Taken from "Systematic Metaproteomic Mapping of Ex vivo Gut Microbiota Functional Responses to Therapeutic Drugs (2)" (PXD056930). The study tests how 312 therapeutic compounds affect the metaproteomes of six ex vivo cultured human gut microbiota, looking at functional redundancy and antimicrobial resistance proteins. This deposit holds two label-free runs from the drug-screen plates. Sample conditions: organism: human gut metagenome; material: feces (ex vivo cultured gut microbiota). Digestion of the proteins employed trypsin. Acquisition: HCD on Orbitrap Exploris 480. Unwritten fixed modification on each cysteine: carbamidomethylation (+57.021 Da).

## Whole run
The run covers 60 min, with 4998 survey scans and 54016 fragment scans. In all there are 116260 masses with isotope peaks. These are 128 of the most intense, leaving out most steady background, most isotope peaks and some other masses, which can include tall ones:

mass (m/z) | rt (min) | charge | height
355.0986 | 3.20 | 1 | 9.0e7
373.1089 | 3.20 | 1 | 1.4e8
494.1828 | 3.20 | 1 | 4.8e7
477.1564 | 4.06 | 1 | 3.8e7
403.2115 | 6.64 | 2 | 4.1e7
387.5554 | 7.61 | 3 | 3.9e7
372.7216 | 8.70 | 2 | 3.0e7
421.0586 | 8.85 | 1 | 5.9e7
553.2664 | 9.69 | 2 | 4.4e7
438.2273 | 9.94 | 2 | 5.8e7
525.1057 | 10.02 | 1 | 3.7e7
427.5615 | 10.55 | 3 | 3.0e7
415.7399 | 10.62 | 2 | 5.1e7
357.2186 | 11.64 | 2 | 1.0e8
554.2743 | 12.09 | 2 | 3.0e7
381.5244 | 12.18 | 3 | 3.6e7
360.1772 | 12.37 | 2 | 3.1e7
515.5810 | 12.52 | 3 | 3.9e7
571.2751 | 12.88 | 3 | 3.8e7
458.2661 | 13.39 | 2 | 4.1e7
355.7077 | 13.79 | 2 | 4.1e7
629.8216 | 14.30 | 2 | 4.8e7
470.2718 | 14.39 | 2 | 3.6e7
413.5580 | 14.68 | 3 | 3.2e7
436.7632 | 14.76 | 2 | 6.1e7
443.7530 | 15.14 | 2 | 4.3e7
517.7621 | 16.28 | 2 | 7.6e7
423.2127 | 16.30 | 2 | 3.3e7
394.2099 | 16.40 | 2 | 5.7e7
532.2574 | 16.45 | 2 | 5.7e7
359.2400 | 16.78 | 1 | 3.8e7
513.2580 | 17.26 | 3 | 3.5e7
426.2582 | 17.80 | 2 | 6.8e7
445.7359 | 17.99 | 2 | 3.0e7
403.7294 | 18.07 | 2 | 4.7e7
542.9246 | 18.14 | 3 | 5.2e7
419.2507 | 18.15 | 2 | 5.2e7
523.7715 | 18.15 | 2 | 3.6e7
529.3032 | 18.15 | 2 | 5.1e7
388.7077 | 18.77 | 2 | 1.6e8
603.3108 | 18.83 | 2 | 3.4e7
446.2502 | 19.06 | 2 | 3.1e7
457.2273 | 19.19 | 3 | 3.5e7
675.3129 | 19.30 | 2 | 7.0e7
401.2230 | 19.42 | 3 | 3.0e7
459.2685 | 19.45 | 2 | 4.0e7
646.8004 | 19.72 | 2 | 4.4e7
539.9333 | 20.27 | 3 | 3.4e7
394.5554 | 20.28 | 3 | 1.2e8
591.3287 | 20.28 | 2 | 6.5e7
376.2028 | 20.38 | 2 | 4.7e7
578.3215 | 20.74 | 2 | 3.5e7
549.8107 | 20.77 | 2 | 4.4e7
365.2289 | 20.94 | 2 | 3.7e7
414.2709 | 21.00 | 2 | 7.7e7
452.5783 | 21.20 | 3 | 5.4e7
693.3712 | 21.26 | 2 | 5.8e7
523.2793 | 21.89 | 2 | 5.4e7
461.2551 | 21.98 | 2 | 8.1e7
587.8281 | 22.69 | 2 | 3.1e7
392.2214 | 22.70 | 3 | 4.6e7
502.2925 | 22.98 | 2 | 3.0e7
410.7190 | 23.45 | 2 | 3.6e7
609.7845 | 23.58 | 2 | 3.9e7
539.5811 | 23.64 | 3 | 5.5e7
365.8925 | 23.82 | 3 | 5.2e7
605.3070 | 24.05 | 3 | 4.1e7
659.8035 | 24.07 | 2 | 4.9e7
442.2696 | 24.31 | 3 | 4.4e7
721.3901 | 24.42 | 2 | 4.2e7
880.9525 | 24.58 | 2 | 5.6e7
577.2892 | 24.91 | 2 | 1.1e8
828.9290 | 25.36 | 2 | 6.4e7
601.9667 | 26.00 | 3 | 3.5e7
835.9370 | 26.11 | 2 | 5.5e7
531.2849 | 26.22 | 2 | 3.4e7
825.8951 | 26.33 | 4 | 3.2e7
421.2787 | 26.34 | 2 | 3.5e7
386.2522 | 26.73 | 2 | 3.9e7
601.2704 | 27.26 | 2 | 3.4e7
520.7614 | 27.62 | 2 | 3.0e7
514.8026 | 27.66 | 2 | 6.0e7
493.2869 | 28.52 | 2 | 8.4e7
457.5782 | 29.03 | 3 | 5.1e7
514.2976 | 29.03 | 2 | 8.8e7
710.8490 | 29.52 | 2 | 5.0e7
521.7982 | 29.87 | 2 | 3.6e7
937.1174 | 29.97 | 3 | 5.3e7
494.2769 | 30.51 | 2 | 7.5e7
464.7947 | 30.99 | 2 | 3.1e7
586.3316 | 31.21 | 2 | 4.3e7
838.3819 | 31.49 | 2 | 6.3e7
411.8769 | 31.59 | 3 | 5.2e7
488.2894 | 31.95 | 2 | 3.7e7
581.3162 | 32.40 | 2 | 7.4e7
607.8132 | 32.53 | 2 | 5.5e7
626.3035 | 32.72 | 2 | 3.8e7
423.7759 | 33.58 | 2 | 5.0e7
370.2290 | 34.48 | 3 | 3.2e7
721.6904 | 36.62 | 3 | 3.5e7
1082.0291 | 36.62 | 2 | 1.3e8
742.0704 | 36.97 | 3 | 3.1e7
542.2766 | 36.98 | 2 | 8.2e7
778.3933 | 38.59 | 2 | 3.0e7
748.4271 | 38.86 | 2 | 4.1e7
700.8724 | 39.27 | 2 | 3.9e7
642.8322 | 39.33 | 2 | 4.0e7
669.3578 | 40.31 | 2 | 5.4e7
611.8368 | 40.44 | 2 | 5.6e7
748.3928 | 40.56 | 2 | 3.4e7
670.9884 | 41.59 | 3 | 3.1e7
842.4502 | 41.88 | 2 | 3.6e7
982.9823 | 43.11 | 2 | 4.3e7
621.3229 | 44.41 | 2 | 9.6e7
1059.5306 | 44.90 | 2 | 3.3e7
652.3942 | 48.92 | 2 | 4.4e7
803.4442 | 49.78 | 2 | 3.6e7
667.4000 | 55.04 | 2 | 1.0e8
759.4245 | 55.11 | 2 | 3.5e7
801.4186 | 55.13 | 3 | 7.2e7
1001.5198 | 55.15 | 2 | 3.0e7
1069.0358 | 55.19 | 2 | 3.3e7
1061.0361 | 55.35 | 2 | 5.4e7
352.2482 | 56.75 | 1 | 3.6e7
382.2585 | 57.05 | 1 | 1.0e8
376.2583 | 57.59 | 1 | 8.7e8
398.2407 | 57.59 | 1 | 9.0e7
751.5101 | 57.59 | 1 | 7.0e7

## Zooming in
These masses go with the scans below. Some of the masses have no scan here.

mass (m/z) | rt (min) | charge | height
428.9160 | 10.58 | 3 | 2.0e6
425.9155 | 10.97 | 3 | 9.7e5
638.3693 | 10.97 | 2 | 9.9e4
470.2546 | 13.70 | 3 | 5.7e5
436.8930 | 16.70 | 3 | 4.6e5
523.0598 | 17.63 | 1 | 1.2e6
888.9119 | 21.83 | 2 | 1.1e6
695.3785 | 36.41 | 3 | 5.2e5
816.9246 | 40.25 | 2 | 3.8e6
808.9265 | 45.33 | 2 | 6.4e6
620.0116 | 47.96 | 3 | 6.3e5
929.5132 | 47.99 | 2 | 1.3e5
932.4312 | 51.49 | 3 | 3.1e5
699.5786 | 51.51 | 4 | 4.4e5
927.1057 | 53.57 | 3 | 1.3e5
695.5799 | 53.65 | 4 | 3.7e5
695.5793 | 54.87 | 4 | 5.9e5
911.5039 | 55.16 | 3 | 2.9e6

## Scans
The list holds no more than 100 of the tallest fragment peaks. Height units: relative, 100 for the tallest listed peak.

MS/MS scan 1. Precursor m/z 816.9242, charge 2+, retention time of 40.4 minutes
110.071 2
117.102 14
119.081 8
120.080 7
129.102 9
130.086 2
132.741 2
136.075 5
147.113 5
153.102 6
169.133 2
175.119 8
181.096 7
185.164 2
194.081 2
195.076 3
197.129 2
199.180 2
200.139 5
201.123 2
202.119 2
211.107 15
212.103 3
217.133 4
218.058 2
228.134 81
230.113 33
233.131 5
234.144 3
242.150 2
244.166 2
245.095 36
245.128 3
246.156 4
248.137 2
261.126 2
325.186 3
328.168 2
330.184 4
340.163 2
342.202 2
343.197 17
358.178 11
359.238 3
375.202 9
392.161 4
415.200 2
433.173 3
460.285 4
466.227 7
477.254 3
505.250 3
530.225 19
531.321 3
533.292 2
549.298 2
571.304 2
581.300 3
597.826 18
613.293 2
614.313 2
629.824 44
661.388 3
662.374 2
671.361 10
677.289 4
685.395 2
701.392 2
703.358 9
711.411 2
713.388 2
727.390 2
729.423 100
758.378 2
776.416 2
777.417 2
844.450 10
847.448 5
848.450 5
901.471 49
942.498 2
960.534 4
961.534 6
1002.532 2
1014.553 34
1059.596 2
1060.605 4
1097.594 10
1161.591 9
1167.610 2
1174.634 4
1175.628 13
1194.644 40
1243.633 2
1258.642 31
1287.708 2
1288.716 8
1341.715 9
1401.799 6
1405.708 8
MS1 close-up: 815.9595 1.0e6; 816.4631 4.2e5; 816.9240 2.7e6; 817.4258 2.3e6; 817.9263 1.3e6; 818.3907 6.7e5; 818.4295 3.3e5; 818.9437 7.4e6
Annotation:
ion	m/z
y1 +R	175.119
y2 +A	246.156
y3 +L	359.238
y4 +T	460.285
y5 +A	531.321
y7 +PT	729.423
y8 +D	844.450
y9 +G	901.471
y10 +I	1014.553
y11 +M[+15.9949]	1161.591
y11(2+)	581.300
y12 +P	1258.642
y12(2+)	629.824
y13 +F	1405.708
y13(2+)	703.358
b2 +VQ	228.134
b3 +F	375.202
y7-H2O	711.411
y11-CH4SO	1097.594
y11-CH4SO(2+)	549.298
y12-CH4SO	1194.644
y12-CH4SO(2+)	597.826
y13-CH4SO	1341.715
y13-CH4SO(2+)	671.361
y14-H2O(2+)	758.378
b2-NH3	211.107
b3-NH3	358.178
a2	200.139
int FP-CO	217.133
int M[+15.9949]I-CO	233.131
int PM[+15.9949]	245.095
int FP	245.128
int M[+15.9949]I	261.126
int FPM[+15.9949]	392.161
int PM[+15.9949]IG	415.200
int M[+15.9949]IGD	433.173
int FPM[+15.9949]I	505.250
int PM[+15.9949]IGD	530.225
imm. F	120.080
Best candidate: VQFPM[+15.9949]IGDPTATLAR [firm]
Probable second peptide in the scan: TQLIDVIADKADLSK, charge 2, m/z 815.46; its peaks: y1 147.113, b2 230.113, y2 234.144, b3 343.197, y5 533.292, b5 571.304, y6 661.388, y7 776.416, y8 847.448, y9 960.534, y10 1059.596, y11 1174.634, y12 1287.708

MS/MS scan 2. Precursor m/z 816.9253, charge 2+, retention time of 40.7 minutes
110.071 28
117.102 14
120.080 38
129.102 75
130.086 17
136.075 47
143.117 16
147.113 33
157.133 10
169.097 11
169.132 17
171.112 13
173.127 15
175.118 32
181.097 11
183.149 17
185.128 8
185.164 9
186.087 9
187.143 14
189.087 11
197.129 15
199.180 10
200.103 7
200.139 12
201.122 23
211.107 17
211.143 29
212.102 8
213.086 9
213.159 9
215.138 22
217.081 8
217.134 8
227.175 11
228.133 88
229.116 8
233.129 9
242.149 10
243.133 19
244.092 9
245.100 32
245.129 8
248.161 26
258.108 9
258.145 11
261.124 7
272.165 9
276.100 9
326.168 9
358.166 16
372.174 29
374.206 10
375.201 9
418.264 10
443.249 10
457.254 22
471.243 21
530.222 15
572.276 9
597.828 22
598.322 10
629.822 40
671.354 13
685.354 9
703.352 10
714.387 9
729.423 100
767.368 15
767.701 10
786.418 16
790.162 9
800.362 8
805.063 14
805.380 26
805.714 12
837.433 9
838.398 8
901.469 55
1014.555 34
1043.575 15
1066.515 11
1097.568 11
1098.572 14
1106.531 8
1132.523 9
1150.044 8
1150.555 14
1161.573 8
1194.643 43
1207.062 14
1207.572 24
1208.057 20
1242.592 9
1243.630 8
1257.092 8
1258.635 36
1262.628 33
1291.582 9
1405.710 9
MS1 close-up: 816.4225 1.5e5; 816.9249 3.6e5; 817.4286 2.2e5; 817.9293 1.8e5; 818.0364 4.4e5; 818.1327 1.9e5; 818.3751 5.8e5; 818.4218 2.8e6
The same precursor as scan 1 and at about the same time. Recurring here: scan 1's y7, y9, y10, y11, y12, y12(2+), y13 and y13(2+).
Annotation:
ion	m/z
y1 +R	175.118
y7	729.423
y9 +GD	901.469
y10 +I	1014.555
y11 +M[+15.9949]	1161.573
y12 +P	1258.635
y12(2+)	629.822
y13 +F	1405.710
y13(2+)	703.352
b2 +VQ	228.133
b3 +F	375.201
y12-CH4SO	1194.643
y12-CH4SO(2+)	597.828
y13-CH4SO(2+)	671.354
b2-NH3	211.107
a2	200.139
int PM[+15.9949]IGD	530.222
imm. F	120.080
Best candidate: VQFPM[+15.9949]IGDPTATLAR [firm]

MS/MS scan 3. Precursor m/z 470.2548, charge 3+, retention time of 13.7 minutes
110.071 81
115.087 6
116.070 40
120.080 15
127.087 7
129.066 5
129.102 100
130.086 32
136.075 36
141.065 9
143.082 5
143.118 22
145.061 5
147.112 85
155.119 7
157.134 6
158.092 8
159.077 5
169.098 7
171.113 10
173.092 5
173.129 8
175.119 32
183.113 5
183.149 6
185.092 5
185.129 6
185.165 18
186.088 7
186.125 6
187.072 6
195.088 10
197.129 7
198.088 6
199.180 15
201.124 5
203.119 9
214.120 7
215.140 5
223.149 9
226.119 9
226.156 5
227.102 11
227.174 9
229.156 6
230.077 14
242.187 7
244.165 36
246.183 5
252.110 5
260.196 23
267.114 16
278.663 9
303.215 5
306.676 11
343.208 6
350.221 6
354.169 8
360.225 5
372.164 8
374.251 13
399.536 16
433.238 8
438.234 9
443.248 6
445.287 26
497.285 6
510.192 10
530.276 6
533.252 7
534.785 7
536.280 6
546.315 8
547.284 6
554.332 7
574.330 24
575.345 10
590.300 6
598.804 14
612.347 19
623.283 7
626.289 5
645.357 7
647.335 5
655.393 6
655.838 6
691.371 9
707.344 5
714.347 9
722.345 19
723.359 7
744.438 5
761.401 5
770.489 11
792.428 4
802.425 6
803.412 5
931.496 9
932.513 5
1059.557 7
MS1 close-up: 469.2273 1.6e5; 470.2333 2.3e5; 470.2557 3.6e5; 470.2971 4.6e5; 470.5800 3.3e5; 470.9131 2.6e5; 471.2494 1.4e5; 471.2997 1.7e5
Annotation:
ion	m/z
y1 +R	175.119
y2 +K	303.215
y3 +A	374.251
y4 +A	445.287
y4(2+)	223.149
y5 +E	574.330
y7 +GL	744.438
y10 +GEE	1059.557
y10(2+)	530.276
y11(2+) +H	598.804
y11(3+)	399.536
b3 +LVH	350.221
b5 +GE	536.280
b7 +EG	722.345
y1-NH3	158.092
y5-H2O(2+)	278.663
y11-NH3(2+)	590.300
a2	185.165
imm. H	110.071
Best candidate: LVHGEEGLEAAKR [firm]

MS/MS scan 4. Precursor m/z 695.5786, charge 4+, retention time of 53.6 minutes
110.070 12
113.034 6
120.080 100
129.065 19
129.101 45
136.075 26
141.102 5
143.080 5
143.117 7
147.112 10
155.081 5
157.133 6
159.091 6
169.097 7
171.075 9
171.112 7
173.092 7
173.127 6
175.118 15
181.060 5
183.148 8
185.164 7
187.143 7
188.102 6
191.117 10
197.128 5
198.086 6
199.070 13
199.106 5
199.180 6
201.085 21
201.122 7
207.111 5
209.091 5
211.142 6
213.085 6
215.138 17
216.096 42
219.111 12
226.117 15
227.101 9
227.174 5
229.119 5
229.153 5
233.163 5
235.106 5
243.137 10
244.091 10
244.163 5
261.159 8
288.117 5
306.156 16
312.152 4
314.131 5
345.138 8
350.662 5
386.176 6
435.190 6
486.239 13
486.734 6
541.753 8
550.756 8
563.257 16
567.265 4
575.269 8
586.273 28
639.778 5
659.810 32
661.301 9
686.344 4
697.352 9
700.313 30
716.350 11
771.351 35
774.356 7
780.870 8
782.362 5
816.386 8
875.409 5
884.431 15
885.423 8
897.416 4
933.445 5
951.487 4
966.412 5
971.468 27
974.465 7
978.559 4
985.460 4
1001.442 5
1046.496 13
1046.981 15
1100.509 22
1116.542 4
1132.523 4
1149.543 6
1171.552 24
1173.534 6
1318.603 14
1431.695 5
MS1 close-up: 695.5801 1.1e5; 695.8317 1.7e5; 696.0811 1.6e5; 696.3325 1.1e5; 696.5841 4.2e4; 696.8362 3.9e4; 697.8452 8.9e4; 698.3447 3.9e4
Annotation:
ion	m/z
y1 +R	175.118
y2 +M	306.156
y3 +E	435.190
y4 +Q	563.257
y5 +H	700.313
y5(2+)	350.662
y6 +A	771.351
y6(2+)	386.176
y7 +L	884.431
y8 +S	971.468
y8(2+)	486.239
y9 +E	1100.509
y9(2+)	550.756
y10 +A	1171.552
y10(2+)	586.273
y11 +F	1318.603
y11(2+)	659.810
y12 +L	1431.695
y12(2+)	716.350
y13(2+) +E	780.870
y14(2+) +A	816.386
y16(2+) +SF	933.445
y18(2+) +PE	1046.496
b2 +TN	216.096
b3 +E	345.138
b9	1001.442
b21(3+)	782.362
y9-H2O(2+)	541.753
b2-H2O	198.086
b2-NH3	199.070
a2	188.102
int AE-CO	173.092
int SL-CO	173.127
int FA-CO	191.117
int PE-CO	199.106
int AE	201.085
int SL	201.122
int SF-CO	207.111
int PE-H2O	209.091
int FA	219.111
int PE	227.101
int LF-CO	233.163
int SF	235.106
int NE	244.091
int LF	261.159
int AES	288.117
int PES	314.131
imm. H	110.070
imm. F	120.080
Best candidate: TNETNKPESFAELFAESLAHQEMR [firm]

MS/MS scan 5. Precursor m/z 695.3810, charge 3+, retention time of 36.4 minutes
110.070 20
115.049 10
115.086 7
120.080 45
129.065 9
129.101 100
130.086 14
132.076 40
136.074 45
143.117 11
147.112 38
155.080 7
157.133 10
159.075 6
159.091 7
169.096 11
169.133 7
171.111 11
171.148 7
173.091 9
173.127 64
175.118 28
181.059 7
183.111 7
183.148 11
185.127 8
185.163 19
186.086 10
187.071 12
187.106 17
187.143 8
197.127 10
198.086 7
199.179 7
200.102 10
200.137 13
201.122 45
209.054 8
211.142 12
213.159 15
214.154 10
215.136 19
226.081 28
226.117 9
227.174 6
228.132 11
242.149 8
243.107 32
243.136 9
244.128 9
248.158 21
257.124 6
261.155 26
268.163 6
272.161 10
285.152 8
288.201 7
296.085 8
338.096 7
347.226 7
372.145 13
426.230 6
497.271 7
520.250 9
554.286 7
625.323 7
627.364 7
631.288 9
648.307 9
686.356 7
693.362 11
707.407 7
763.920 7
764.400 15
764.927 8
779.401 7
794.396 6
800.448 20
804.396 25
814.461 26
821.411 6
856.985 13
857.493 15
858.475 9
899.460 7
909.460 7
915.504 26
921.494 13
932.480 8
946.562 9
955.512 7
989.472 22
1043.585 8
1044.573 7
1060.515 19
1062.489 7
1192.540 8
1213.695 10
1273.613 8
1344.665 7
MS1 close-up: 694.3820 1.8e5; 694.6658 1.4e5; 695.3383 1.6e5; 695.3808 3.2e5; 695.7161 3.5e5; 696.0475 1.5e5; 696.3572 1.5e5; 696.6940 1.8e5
Annotation:
ion	m/z
y1 +K	147.112
y2 +T	248.158
y3 +V	347.226
y8	814.461
y9 +T	915.504
y12 +GLK	1213.695
y14(2+) +SL	707.407
y15(2+) +D	764.927
y16(2+) +A	800.448
y17(2+) +L	856.985
b2 +NQ	243.107
b3 +E	372.145
y1-H2O	129.101
y1-NH3	130.086
b2-NH3	226.081
b16-NH3(2+)	804.396
int GAL	242.149
y17(2+) iso1	857.493
Best candidate: NQELADSLGLKTPEGALVTK [firm]

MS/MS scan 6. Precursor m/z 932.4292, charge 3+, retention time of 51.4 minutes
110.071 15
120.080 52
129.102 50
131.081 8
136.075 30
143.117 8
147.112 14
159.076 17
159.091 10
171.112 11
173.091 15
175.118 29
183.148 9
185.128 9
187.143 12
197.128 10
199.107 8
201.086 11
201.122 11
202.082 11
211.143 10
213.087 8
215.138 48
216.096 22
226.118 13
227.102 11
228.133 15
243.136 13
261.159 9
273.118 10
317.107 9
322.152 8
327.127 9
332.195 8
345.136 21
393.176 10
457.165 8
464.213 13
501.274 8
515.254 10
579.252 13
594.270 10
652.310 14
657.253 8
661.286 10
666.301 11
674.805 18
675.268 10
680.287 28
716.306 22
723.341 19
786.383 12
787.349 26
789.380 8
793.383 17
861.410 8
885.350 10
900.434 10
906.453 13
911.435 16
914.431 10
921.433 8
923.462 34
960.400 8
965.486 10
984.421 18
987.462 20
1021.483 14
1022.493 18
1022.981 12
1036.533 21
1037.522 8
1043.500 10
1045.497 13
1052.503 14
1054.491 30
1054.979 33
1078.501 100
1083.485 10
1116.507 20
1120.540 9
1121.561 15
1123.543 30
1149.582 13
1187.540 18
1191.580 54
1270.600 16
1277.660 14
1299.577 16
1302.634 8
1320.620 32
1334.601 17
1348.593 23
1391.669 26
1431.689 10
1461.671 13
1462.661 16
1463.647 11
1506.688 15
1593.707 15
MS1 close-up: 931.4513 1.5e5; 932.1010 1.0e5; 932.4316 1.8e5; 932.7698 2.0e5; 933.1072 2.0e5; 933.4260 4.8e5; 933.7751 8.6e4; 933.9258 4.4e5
Against scan 4, this peptide measures about 15.98 Da heavier. Shared peaks include scan 4's b2, b3 and y1. Moved by the same mass: that scan's y4 to 579.252, y5 to 716.306, y6 to 787.349, y8 to 987.462, y9 to 1116.507.
Annotation:
ion	m/z
y1 +R	175.118
y2 +M[+15.9949]	322.152
y4 +QE	579.252
y5 +H	716.306
y6 +A	787.349
y7 +L	900.434
y8 +S	987.462
y9 +E	1116.507
y10 +A	1187.540
y10(2+)	594.270
y11 +F	1334.601
y18(2+)	1054.491
b2 +TN	216.096
b3 +E	345.136
b8	914.431
b12	1348.593
b12(2+)	674.805
b13 +L	1461.671
y4-CH4SO	515.254
y5-CH4SO	652.310
y8-CH4SO	923.462
y9-CH4SO	1052.503
y10-CH4SO	1123.543
y18-H2O(2+)	1045.497
b3-H2O	327.127
b9-NH3	984.421
b12-NH3(2+)	666.301
int LFA	332.195
imm. H	110.071
imm. F	120.080
Best candidate: TNETNKPESFAELFAESLAHQEM[+15.9949]R [good]

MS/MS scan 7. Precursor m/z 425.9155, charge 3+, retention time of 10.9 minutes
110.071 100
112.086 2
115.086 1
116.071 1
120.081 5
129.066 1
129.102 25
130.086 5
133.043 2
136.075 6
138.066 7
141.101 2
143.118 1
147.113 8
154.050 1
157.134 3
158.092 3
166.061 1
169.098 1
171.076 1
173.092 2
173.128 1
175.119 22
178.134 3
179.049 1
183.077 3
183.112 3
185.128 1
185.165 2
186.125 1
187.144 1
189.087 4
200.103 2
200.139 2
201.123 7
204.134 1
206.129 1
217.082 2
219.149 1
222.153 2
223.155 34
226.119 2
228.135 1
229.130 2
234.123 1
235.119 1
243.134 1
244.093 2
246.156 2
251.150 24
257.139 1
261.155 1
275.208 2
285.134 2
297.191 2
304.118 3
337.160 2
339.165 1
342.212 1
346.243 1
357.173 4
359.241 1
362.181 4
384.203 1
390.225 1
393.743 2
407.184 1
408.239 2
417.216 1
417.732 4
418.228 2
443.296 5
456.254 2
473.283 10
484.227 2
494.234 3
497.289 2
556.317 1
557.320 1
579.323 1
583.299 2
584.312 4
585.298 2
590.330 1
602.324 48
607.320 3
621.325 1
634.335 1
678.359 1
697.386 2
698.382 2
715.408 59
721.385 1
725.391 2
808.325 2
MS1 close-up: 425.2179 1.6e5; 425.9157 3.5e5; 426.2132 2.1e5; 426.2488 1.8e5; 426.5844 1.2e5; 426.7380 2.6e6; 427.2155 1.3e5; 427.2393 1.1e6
Annotation:
ion	m/z
y1 +K	147.113
y2 +K	275.208
y3 +A	346.243
y4 +P	443.296
y4(2+)	222.153
b2 +AQ	200.103
b3 +H	337.160
b4 +F	484.227
b5 +V	583.299
y1-H2O	129.102
y1-NH3	130.086
b2-NH3	183.077
b6-H2O	678.359
b10-H2O(2+)	556.317
int PAK	297.191
int HFV	384.203
int HFVI	497.289
imm. H	110.071
imm. F	120.081
Best candidate: AQHFVIHPAKK [firm]
Probable second peptide in the scan: HLENLAR, charge 2, m/z 426.74; its peaks: y1 175.119, y2 246.156, b2 251.150, y3 359.241, y4 473.283, b4 494.234, y5 602.324, b5 607.320, y6 715.408

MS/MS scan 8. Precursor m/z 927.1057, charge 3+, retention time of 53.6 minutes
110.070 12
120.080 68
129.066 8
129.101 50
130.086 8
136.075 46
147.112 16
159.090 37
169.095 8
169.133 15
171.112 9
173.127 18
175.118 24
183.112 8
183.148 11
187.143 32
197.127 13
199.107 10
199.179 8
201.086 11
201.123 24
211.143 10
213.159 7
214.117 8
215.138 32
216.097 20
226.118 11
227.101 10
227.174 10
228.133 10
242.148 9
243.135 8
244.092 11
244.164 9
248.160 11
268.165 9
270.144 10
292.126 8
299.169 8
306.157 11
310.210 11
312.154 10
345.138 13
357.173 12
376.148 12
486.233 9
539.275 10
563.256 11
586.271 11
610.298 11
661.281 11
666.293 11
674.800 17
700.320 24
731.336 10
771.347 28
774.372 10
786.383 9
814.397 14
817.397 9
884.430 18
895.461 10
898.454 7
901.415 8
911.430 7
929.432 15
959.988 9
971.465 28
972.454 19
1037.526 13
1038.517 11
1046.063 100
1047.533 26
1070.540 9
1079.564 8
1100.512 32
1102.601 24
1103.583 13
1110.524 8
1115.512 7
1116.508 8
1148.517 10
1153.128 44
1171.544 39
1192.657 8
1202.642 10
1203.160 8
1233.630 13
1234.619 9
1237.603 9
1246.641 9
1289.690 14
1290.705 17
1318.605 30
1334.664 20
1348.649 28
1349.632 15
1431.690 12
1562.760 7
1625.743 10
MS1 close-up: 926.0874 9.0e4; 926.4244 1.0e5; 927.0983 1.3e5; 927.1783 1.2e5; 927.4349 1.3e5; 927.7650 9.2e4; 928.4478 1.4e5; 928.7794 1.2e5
Same neutral mass as scan 4, in a different charge state and at about the same time. Shared peaks include that scan's y7, y8, y8(2+), y9, y10, y10(2+), y11 and y12.
Annotation:
ion	m/z
y1 +R	175.118
y2 +M	306.157
y4 +QE	563.256
y5 +H	700.320
y6 +A	771.347
y7 +L	884.430
y8 +S	971.465
y8(2+)	486.233
y9 +E	1100.512
y10 +A	1171.544
y10(2+)	586.271
y11 +F	1318.605
y12 +L	1431.690
y19(2+)	1110.524
b2 +TN	216.097
b3 +E	345.138
b10	1148.517
b12(2+) +AE	674.800
b13(2+) +L	731.336
b12-NH3(2+)	666.293
int PESFAE	661.281
imm. H	110.070
imm. F	120.080
Best candidate: TNETNKPESFAELFAESLAHQEMR [firm]
Probable second peptide in the scan: QYPIVSIEDGLDESDWDGFAYQTK, charge 3, m/z 926.09; its peaks: y1 147.112, y2 248.160, b2 292.126, y4 539.275, y7 814.397, y8 929.432, y9 1115.512

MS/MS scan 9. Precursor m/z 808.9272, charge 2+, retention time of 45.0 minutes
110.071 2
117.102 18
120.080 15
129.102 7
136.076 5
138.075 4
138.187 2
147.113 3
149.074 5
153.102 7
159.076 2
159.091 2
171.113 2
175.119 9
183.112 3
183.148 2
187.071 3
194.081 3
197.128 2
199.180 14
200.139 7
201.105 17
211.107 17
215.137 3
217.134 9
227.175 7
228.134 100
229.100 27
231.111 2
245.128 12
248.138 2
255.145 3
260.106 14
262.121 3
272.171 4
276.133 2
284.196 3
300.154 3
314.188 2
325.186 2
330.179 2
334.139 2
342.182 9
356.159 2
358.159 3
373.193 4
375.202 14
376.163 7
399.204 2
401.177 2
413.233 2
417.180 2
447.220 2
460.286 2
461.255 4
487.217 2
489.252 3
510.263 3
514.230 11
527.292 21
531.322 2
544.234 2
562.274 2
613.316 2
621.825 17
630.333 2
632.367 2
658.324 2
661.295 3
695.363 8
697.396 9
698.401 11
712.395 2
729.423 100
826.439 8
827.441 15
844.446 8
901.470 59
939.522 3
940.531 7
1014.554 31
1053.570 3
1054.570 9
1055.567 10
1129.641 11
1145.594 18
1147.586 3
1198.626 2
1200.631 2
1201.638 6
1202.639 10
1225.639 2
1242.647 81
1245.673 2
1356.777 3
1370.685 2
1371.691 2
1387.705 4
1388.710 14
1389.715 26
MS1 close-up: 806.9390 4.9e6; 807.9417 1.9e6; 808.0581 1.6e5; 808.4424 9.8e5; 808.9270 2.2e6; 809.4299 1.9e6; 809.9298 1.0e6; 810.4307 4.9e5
Compared with scan 1, this peptide measures about 15.99 Da lighter. The peaks in common include scan 1's b3, y1, y4, y5, y7, y8, y9 and y10. Moved by the same mass, divided by the ion's charge: scan 1's y11 to 1145.594, y12 to 1242.647, y12(2+) to 621.825, y13 to 1389.715, y13(2+) to 695.363.
Annotation:
ion	m/z
y1 +R	175.119
y4 +TLA	460.286
y5 +A	531.322
y6 +T	632.367
y7 +P	729.423
y8 +D	844.446
y9 +G	901.470
y10 +I	1014.554
y11 +M	1145.594
y12 +P	1242.647
y12(2+)	621.825
y13 +F	1389.715
y13(2+)	695.363
b2 +VQ	228.134
b3 +F	375.202
b13	1371.691
y7-NH3	712.395
y8-H2O	826.439
y12-NH3(2+)	613.316
b2-NH3	211.107
a2	200.139
int IG	171.113
int TL-H2O	197.128
int PM-CO	201.105
int TL	215.137
int FP-CO	217.134
int PM	229.100
int FP	245.128
int QF-CO	248.138
int QF	276.133
int PMI	342.182
int PMIG	399.204
int MIGD	417.180
int FPMI	489.252
int PMIGD	514.230
imm. F	120.080
Best candidate: VQFPMIGDPTATLAR [firm]

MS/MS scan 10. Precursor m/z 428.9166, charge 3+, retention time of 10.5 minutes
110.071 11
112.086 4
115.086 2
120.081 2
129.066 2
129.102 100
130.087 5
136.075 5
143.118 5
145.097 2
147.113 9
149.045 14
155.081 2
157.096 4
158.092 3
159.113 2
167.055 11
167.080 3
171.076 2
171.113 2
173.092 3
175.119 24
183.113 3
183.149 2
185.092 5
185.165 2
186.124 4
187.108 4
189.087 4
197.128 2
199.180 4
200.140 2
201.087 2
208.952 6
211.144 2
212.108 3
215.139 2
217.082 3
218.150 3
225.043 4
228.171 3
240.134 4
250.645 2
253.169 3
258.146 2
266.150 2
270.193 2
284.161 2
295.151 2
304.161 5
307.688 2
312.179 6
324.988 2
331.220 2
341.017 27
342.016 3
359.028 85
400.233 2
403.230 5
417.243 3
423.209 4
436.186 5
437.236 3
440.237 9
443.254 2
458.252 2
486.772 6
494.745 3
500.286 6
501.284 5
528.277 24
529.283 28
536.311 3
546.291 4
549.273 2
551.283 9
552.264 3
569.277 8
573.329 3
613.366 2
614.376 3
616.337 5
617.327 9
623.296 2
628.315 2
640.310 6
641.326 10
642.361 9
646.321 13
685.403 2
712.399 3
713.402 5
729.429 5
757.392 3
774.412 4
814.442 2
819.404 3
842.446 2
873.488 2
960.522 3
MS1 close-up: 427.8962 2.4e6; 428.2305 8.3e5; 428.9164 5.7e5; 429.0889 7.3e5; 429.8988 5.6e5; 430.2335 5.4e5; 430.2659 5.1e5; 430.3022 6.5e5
Annotation:
ion	m/z
y1 +K	147.113
y3 +CE	436.186
y4 +I	549.273
y5 +P	646.321
y6 +K	774.412
y7 +V	873.488
y8 +S	960.522
y9(2+) +P	529.283
b2 +VK	228.171
y1-H2O	129.102
y1-NH3	130.087
y2-H2O	258.146
y5-H2O	628.315
y6-NH3	757.392
b2-NH3	211.144
Best candidate: VKPSVKPICEK [good]

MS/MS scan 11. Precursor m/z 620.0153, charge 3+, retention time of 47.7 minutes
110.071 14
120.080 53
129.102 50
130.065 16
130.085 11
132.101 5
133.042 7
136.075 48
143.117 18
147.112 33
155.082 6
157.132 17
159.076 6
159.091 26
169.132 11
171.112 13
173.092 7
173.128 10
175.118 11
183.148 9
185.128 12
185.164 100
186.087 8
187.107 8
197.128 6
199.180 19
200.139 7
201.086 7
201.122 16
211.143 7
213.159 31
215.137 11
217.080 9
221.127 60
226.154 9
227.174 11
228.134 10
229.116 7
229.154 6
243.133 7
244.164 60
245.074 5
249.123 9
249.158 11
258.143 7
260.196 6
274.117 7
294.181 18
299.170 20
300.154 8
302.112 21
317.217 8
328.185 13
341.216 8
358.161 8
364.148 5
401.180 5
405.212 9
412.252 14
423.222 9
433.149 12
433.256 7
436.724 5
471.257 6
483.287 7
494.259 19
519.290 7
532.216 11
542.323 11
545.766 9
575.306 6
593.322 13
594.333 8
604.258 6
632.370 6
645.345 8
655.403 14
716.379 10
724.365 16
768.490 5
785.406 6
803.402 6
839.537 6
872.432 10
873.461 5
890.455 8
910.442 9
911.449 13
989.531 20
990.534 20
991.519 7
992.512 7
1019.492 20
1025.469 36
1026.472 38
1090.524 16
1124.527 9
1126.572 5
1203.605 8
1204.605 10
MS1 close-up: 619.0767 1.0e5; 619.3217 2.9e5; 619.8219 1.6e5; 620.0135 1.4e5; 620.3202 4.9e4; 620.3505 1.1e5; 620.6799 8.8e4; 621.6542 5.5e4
Annotation:
ion	m/z
y1 +K	147.112
y2 +P	244.164
y5 +NAI	542.323
y6 +L	655.403
y7 +L	768.490
y8 +A	839.537
b3 +LYR	433.256
b5 +PW	716.379
b6 +S	803.402
b7 +S	890.455
b8 +E	1019.492
b9 +A	1090.524
b9(2+)	545.766
b10 +L	1203.605
y1-H2O	129.102
y1-NH3	130.085
y2-H2O	226.154
y10-H2O(2+)	519.290
b6-H2O	785.406
b7-H2O	872.432
b7-H2O(2+)	436.724
a2	249.158
int LNA	299.170
int LLN	341.216
int ALLN	412.252
imm. Y	136.075
imm. W	159.091
b10 iso1	1204.605
Best candidate: LYRPWSSEALLNAIPK [firm]
Probable second peptide in the scan: IVDWMVAEFK, charge 2, m/z 619.32; its peaks: b2 213.159, y2 294.181, b3 328.185, y3 423.222, y4 494.259, y5 593.322, y6 724.365, y7 910.442, y8 1025.469

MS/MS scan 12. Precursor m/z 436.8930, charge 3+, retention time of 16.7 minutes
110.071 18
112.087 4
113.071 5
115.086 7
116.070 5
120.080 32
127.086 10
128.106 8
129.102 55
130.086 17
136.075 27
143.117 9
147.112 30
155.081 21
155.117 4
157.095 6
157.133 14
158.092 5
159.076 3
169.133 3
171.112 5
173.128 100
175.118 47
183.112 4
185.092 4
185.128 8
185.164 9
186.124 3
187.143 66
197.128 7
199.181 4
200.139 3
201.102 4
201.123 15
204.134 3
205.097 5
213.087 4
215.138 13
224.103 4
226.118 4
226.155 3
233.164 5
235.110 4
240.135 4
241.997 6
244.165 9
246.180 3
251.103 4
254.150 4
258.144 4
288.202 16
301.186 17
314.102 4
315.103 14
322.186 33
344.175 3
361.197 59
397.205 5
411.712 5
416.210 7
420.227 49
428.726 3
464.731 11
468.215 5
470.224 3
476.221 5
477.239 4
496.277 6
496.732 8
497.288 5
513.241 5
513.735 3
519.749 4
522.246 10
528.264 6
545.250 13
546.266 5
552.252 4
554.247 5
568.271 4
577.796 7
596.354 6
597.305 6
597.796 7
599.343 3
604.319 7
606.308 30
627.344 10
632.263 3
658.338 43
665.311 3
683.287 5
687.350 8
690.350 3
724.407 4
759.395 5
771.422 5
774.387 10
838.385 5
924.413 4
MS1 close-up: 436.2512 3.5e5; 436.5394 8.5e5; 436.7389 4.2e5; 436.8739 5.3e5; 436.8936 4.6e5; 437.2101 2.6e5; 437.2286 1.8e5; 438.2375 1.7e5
Annotation:
ion	m/z
y1 +R	175.118
y2 +L	288.202
y6(2+)	420.227
y8(2+) +TD	528.264
y9(2+) +V	577.796
y10(2+) +G	606.308
b2 +PG	155.081
b3 +V	254.150
b5 +TD	470.224
y1-NH3	158.092
y6-NH3(2+)	411.712
y8-NH3(2+)	519.749
y10-H2O(2+)	597.305
y10-NH3(2+)	597.796
a2	127.086
a3	226.155
int GVT-H2O	240.135
int GVT	258.144
int HREE	552.252
imm. H	110.071
imm. R-NH3	112.087
Best candidate: PGVTDHREELR [firm]

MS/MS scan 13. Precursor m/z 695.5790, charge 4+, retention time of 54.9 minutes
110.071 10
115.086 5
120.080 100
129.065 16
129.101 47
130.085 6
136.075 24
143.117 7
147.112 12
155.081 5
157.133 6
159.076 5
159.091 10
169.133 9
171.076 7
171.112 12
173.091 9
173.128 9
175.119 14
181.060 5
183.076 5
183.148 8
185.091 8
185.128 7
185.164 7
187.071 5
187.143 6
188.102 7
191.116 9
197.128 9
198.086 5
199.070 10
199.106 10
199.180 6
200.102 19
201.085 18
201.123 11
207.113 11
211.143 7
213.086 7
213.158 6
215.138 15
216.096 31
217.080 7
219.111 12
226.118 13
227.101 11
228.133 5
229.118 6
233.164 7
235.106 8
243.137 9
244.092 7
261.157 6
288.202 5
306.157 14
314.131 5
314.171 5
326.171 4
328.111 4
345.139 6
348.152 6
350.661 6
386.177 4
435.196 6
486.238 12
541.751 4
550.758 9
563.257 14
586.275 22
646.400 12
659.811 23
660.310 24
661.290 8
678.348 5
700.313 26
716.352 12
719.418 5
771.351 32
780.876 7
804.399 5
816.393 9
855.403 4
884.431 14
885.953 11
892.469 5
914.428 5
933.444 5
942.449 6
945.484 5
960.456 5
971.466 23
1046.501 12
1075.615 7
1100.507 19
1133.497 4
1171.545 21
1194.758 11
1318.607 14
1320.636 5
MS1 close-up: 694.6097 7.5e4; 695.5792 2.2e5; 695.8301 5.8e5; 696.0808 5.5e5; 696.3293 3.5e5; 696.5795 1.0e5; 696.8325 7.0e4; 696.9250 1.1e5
Same precursor as scan 4. Recurring here: that scan's y10(2+), y11, y11(2+), y12(2+), y13(2+), y14(2+), y16(2+) and y18(2+).
Annotation:
ion	m/z
y1 +R	175.119
y2 +M	306.157
y3 +E	435.196
y4 +Q	563.257
y5 +H	700.313
y5(2+)	350.661
y6 +A	771.351
y6(2+)	386.177
y7 +L	884.431
y8 +S	971.466
y8(2+)	486.238
y9 +E	1100.507
y9(2+)	550.758
y10 +A	1171.545
y10(2+)	586.275
y11 +F	1318.607
y11(2+)	659.811
y12(2+) +L	716.352
y13(2+) +E	780.876
y14(2+) +A	816.393
y16(2+) +SF	933.444
y18(2+) +PE	1046.501
y22(3+)	855.403
b2 +TN	216.096
b3 +E	345.139
b8	914.428
y9-H2O(2+)	541.751
b2-H2O	198.086
b2-NH3	199.070
b3-NH3	328.111
a2	188.102
int LA-CO	157.133
int AE-CO	173.091
int SL-CO	173.128
int AE-H2O	183.076
int LA	185.128
int FA-CO	191.116
int PE-CO	199.106
int AE	201.085
int SL	201.123
int SF-CO	207.113
int ES	217.080
int FA	219.111
int PE	227.101
int LF-CO	233.164
int SF	235.106
int NE	244.092
int LF	261.157
int PES	314.131
int AEL	314.171
int FAE	348.152
imm. H	110.071
imm. F	120.080
y11(2+) iso1	660.310
Best candidate: TNETNKPESFAELFAESLAHQEMR [firm]

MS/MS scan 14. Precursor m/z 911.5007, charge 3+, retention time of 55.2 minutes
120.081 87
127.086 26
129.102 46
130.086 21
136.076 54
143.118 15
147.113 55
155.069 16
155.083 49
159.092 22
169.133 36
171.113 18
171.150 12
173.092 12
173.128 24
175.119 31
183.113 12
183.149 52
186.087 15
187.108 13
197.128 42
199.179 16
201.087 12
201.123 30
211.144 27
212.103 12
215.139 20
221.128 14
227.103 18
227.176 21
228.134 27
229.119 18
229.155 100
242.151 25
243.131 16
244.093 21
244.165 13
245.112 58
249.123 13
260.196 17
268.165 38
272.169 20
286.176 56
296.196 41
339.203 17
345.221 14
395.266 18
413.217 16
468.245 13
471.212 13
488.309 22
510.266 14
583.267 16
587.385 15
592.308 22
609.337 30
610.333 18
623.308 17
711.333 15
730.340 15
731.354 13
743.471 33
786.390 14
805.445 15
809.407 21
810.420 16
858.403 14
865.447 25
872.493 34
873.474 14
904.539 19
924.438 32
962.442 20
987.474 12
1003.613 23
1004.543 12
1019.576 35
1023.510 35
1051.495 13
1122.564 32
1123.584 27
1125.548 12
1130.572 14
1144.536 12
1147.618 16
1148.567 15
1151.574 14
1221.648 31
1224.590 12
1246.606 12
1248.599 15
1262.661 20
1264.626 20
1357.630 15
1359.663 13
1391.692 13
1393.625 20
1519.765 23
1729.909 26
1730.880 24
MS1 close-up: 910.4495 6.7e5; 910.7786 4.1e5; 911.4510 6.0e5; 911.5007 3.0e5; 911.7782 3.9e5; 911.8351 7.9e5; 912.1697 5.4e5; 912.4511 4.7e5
Annotation:
ion	m/z
y1 +K	147.113
y2 +I	260.196
y4 +DL	488.309
y5 +V	587.385
y7 +GV	743.471
y8 +E	872.493
y9 +F	1019.576
y10 +Q	1147.618
y11 +D	1262.661
y12 +E	1391.692
y14 +GA	1519.765
y16 +PI	1729.909
y16(2+)	865.447
b2 +LN	228.134
b4 +AN	413.217
b5 +P	510.266
b6 +V	609.337
b8 +PV	805.445
b9 +V	904.539
b10 +V	1003.613
y1-H2O	129.102
y1-NH3	130.086
b6-NH3	592.308
int IGA	242.151
int PIG	268.165
int VPV	296.196
int PIGA	339.203
int VPVV	395.266
int PIGAE	468.245
int PIGAED	583.267
imm. F	120.081
Best candidate: LNANPVPVVVPIGAEDQFEGVVDLIK [firm]

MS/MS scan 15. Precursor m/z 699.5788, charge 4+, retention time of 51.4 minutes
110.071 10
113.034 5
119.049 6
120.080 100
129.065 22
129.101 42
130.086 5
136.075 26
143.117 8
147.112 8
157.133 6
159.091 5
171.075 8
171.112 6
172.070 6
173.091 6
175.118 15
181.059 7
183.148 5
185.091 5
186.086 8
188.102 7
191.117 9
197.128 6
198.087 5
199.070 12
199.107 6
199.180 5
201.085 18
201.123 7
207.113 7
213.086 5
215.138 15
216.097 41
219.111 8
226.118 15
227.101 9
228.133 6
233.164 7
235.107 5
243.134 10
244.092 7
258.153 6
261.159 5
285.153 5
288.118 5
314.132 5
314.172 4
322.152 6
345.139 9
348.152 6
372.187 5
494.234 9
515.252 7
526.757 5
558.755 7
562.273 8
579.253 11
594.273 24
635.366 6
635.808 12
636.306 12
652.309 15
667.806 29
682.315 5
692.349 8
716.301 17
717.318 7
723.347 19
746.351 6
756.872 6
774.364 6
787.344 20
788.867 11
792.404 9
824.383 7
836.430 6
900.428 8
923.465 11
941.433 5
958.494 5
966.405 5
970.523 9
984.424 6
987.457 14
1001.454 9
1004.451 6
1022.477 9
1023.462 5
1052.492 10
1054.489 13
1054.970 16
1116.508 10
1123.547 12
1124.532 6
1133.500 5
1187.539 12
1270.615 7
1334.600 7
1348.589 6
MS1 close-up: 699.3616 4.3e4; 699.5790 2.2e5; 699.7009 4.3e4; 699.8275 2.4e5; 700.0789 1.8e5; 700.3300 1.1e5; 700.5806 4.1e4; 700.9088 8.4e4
Same neutral mass as scan 6, at another charge and at about the same time. The peaks in common include that scan's y6, y7, y8, y9, y10, y10(2+), y11 and y18(2+).
Annotation:
ion	m/z
y1 +R	175.118
y2 +M[+15.9949]	322.152
y4 +QE	579.253
y5 +H	716.301
y6 +A	787.344
y7 +L	900.428
y8 +S	987.457
y8(2+)	494.234
y9 +E	1116.508
y9(2+)	558.755
y10 +A	1187.539
y10(2+)	594.273
y11 +F	1334.600
y11(2+)	667.806
y13(2+) +EL	788.867
y14(2+) +A	824.383
y16(2+) +SF	941.433
y18(2+) +PE	1054.489
b2 +TN	216.097
b3 +E	345.139
b9	1001.454
b12 +FAE	1348.589
y2-CH4SO	258.153
y4-CH4SO	515.252
y5-CH4SO	652.309
y6-CH4SO	723.347
y7-CH4SO	836.430
y8-CH4SO	923.465
y9-CH4SO(2+)	526.757
y10-CH4SO	1123.547
y10-CH4SO(2+)	562.273
y11-CH4SO	1270.615
y11-CH4SO(2+)	635.808
y13-CH4SO(2+)	756.872
b2-H2O	198.087
b2-NH3	199.070
b9-NH3	984.424
a2	188.102
int AE-CO	173.091
int FA-CO	191.117
int PE-CO	199.107
int AE	201.085
int SL	201.123
int SF-CO	207.113
int EL-CO	215.138
int FA	219.111
int PE	227.101
int LF-CO	233.164
int SF	235.107
int EL	243.134
int NE	244.092
int LF	261.159
int AES	288.118
int PES	314.132
int AEL	314.172
int FAE	348.152
imm. H	110.071
imm. F	120.080
y11-CH4SO(2+) iso1	636.306
Best candidate: TNETNKPESFAELFAESLAHQEM[+15.9949]R [firm]

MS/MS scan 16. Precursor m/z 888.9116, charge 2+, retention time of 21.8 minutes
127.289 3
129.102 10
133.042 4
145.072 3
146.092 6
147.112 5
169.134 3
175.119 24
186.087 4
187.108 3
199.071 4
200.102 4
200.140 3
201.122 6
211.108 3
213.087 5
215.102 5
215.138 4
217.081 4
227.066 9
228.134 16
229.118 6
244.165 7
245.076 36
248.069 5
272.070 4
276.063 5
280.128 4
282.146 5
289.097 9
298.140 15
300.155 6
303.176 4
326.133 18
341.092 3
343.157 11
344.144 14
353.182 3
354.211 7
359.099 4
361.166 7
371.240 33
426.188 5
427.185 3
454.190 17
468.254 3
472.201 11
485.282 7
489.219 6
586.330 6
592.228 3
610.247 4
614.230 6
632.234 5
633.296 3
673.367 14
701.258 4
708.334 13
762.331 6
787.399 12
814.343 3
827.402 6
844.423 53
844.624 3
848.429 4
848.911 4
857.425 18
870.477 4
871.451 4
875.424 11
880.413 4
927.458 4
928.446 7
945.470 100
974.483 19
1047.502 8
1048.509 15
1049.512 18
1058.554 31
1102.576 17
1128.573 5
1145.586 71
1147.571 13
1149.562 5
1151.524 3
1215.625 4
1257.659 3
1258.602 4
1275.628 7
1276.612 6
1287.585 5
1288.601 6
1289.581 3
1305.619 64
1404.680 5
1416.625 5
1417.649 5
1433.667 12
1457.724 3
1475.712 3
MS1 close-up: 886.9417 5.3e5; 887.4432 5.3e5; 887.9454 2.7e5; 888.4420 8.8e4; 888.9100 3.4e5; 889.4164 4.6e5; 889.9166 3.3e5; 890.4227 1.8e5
Annotation:
ion	m/z
y1 +R	175.119
y3 +PV	371.240
y4 +N	485.282
y5 +T	586.330
y6 +S	673.367
y7 +N	787.399
y8 +G	844.423
y9 +T	945.470
y10 +I	1058.554
y11 +S	1145.586
y12 +C	1305.619
y13 +Q	1433.667
b2 +ED	245.076
b3 +V	344.144
b4 +Q	472.201
b5 +C	632.234
y3-NH3	354.211
y4-NH3	468.254
y8-NH3	827.402
y9-H2O	927.458
y9-NH3	928.446
y11-NH3	1128.573
y12-NH3	1288.601
y13-H2O(2+)	708.334
b2-H2O	227.066
b3-H2O	326.133
b4-H2O	454.190
b6-H2O	701.258
b7-H2O	814.343
a2	217.081
int DV-CO	187.108
int VQ-CO	200.140
int SI	201.122
int DV	215.102
int IT	215.138
int VQ	228.134
int CS	248.069
int QC	289.097
int DVQ	343.157
imm. C(cam)	133.042
Best candidate: EDVQCSITGNSTNPVR [firm]

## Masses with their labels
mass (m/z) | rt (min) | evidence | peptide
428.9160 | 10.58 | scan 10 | VKPSVKPICEK
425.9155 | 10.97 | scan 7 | AQHFVIHPAKK
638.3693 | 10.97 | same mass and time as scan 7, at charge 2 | AQHFVIHPAKK
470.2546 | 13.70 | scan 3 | LVHGEEGLEAAKR
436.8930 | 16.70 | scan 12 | PGVTDHREELR
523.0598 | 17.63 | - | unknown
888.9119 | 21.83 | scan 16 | EDVQCSITGNSTNPVR
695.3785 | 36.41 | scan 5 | NQELADSLGLKTPEGALVTK
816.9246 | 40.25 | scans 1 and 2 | VQFPM[+15.9949]IGDPTATLAR
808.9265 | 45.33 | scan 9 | VQFPMIGDPTATLAR
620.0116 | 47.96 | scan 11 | LYRPWSSEALLNAIPK
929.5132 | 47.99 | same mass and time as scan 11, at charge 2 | LYRPWSSEALLNAIPK
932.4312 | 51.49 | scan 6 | TNETNKPESFAELFAESLAHQEM[+15.9949]R
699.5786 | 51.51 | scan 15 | TNETNKPESFAELFAESLAHQEM[+15.9949]R
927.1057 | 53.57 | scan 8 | TNETNKPESFAELFAESLAHQEMR
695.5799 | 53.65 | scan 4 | TNETNKPESFAELFAESLAHQEMR
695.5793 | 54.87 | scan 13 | TNETNKPESFAELFAESLAHQEMR
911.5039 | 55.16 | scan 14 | LNANPVPVVVPIGAEDQFEGVVDLIK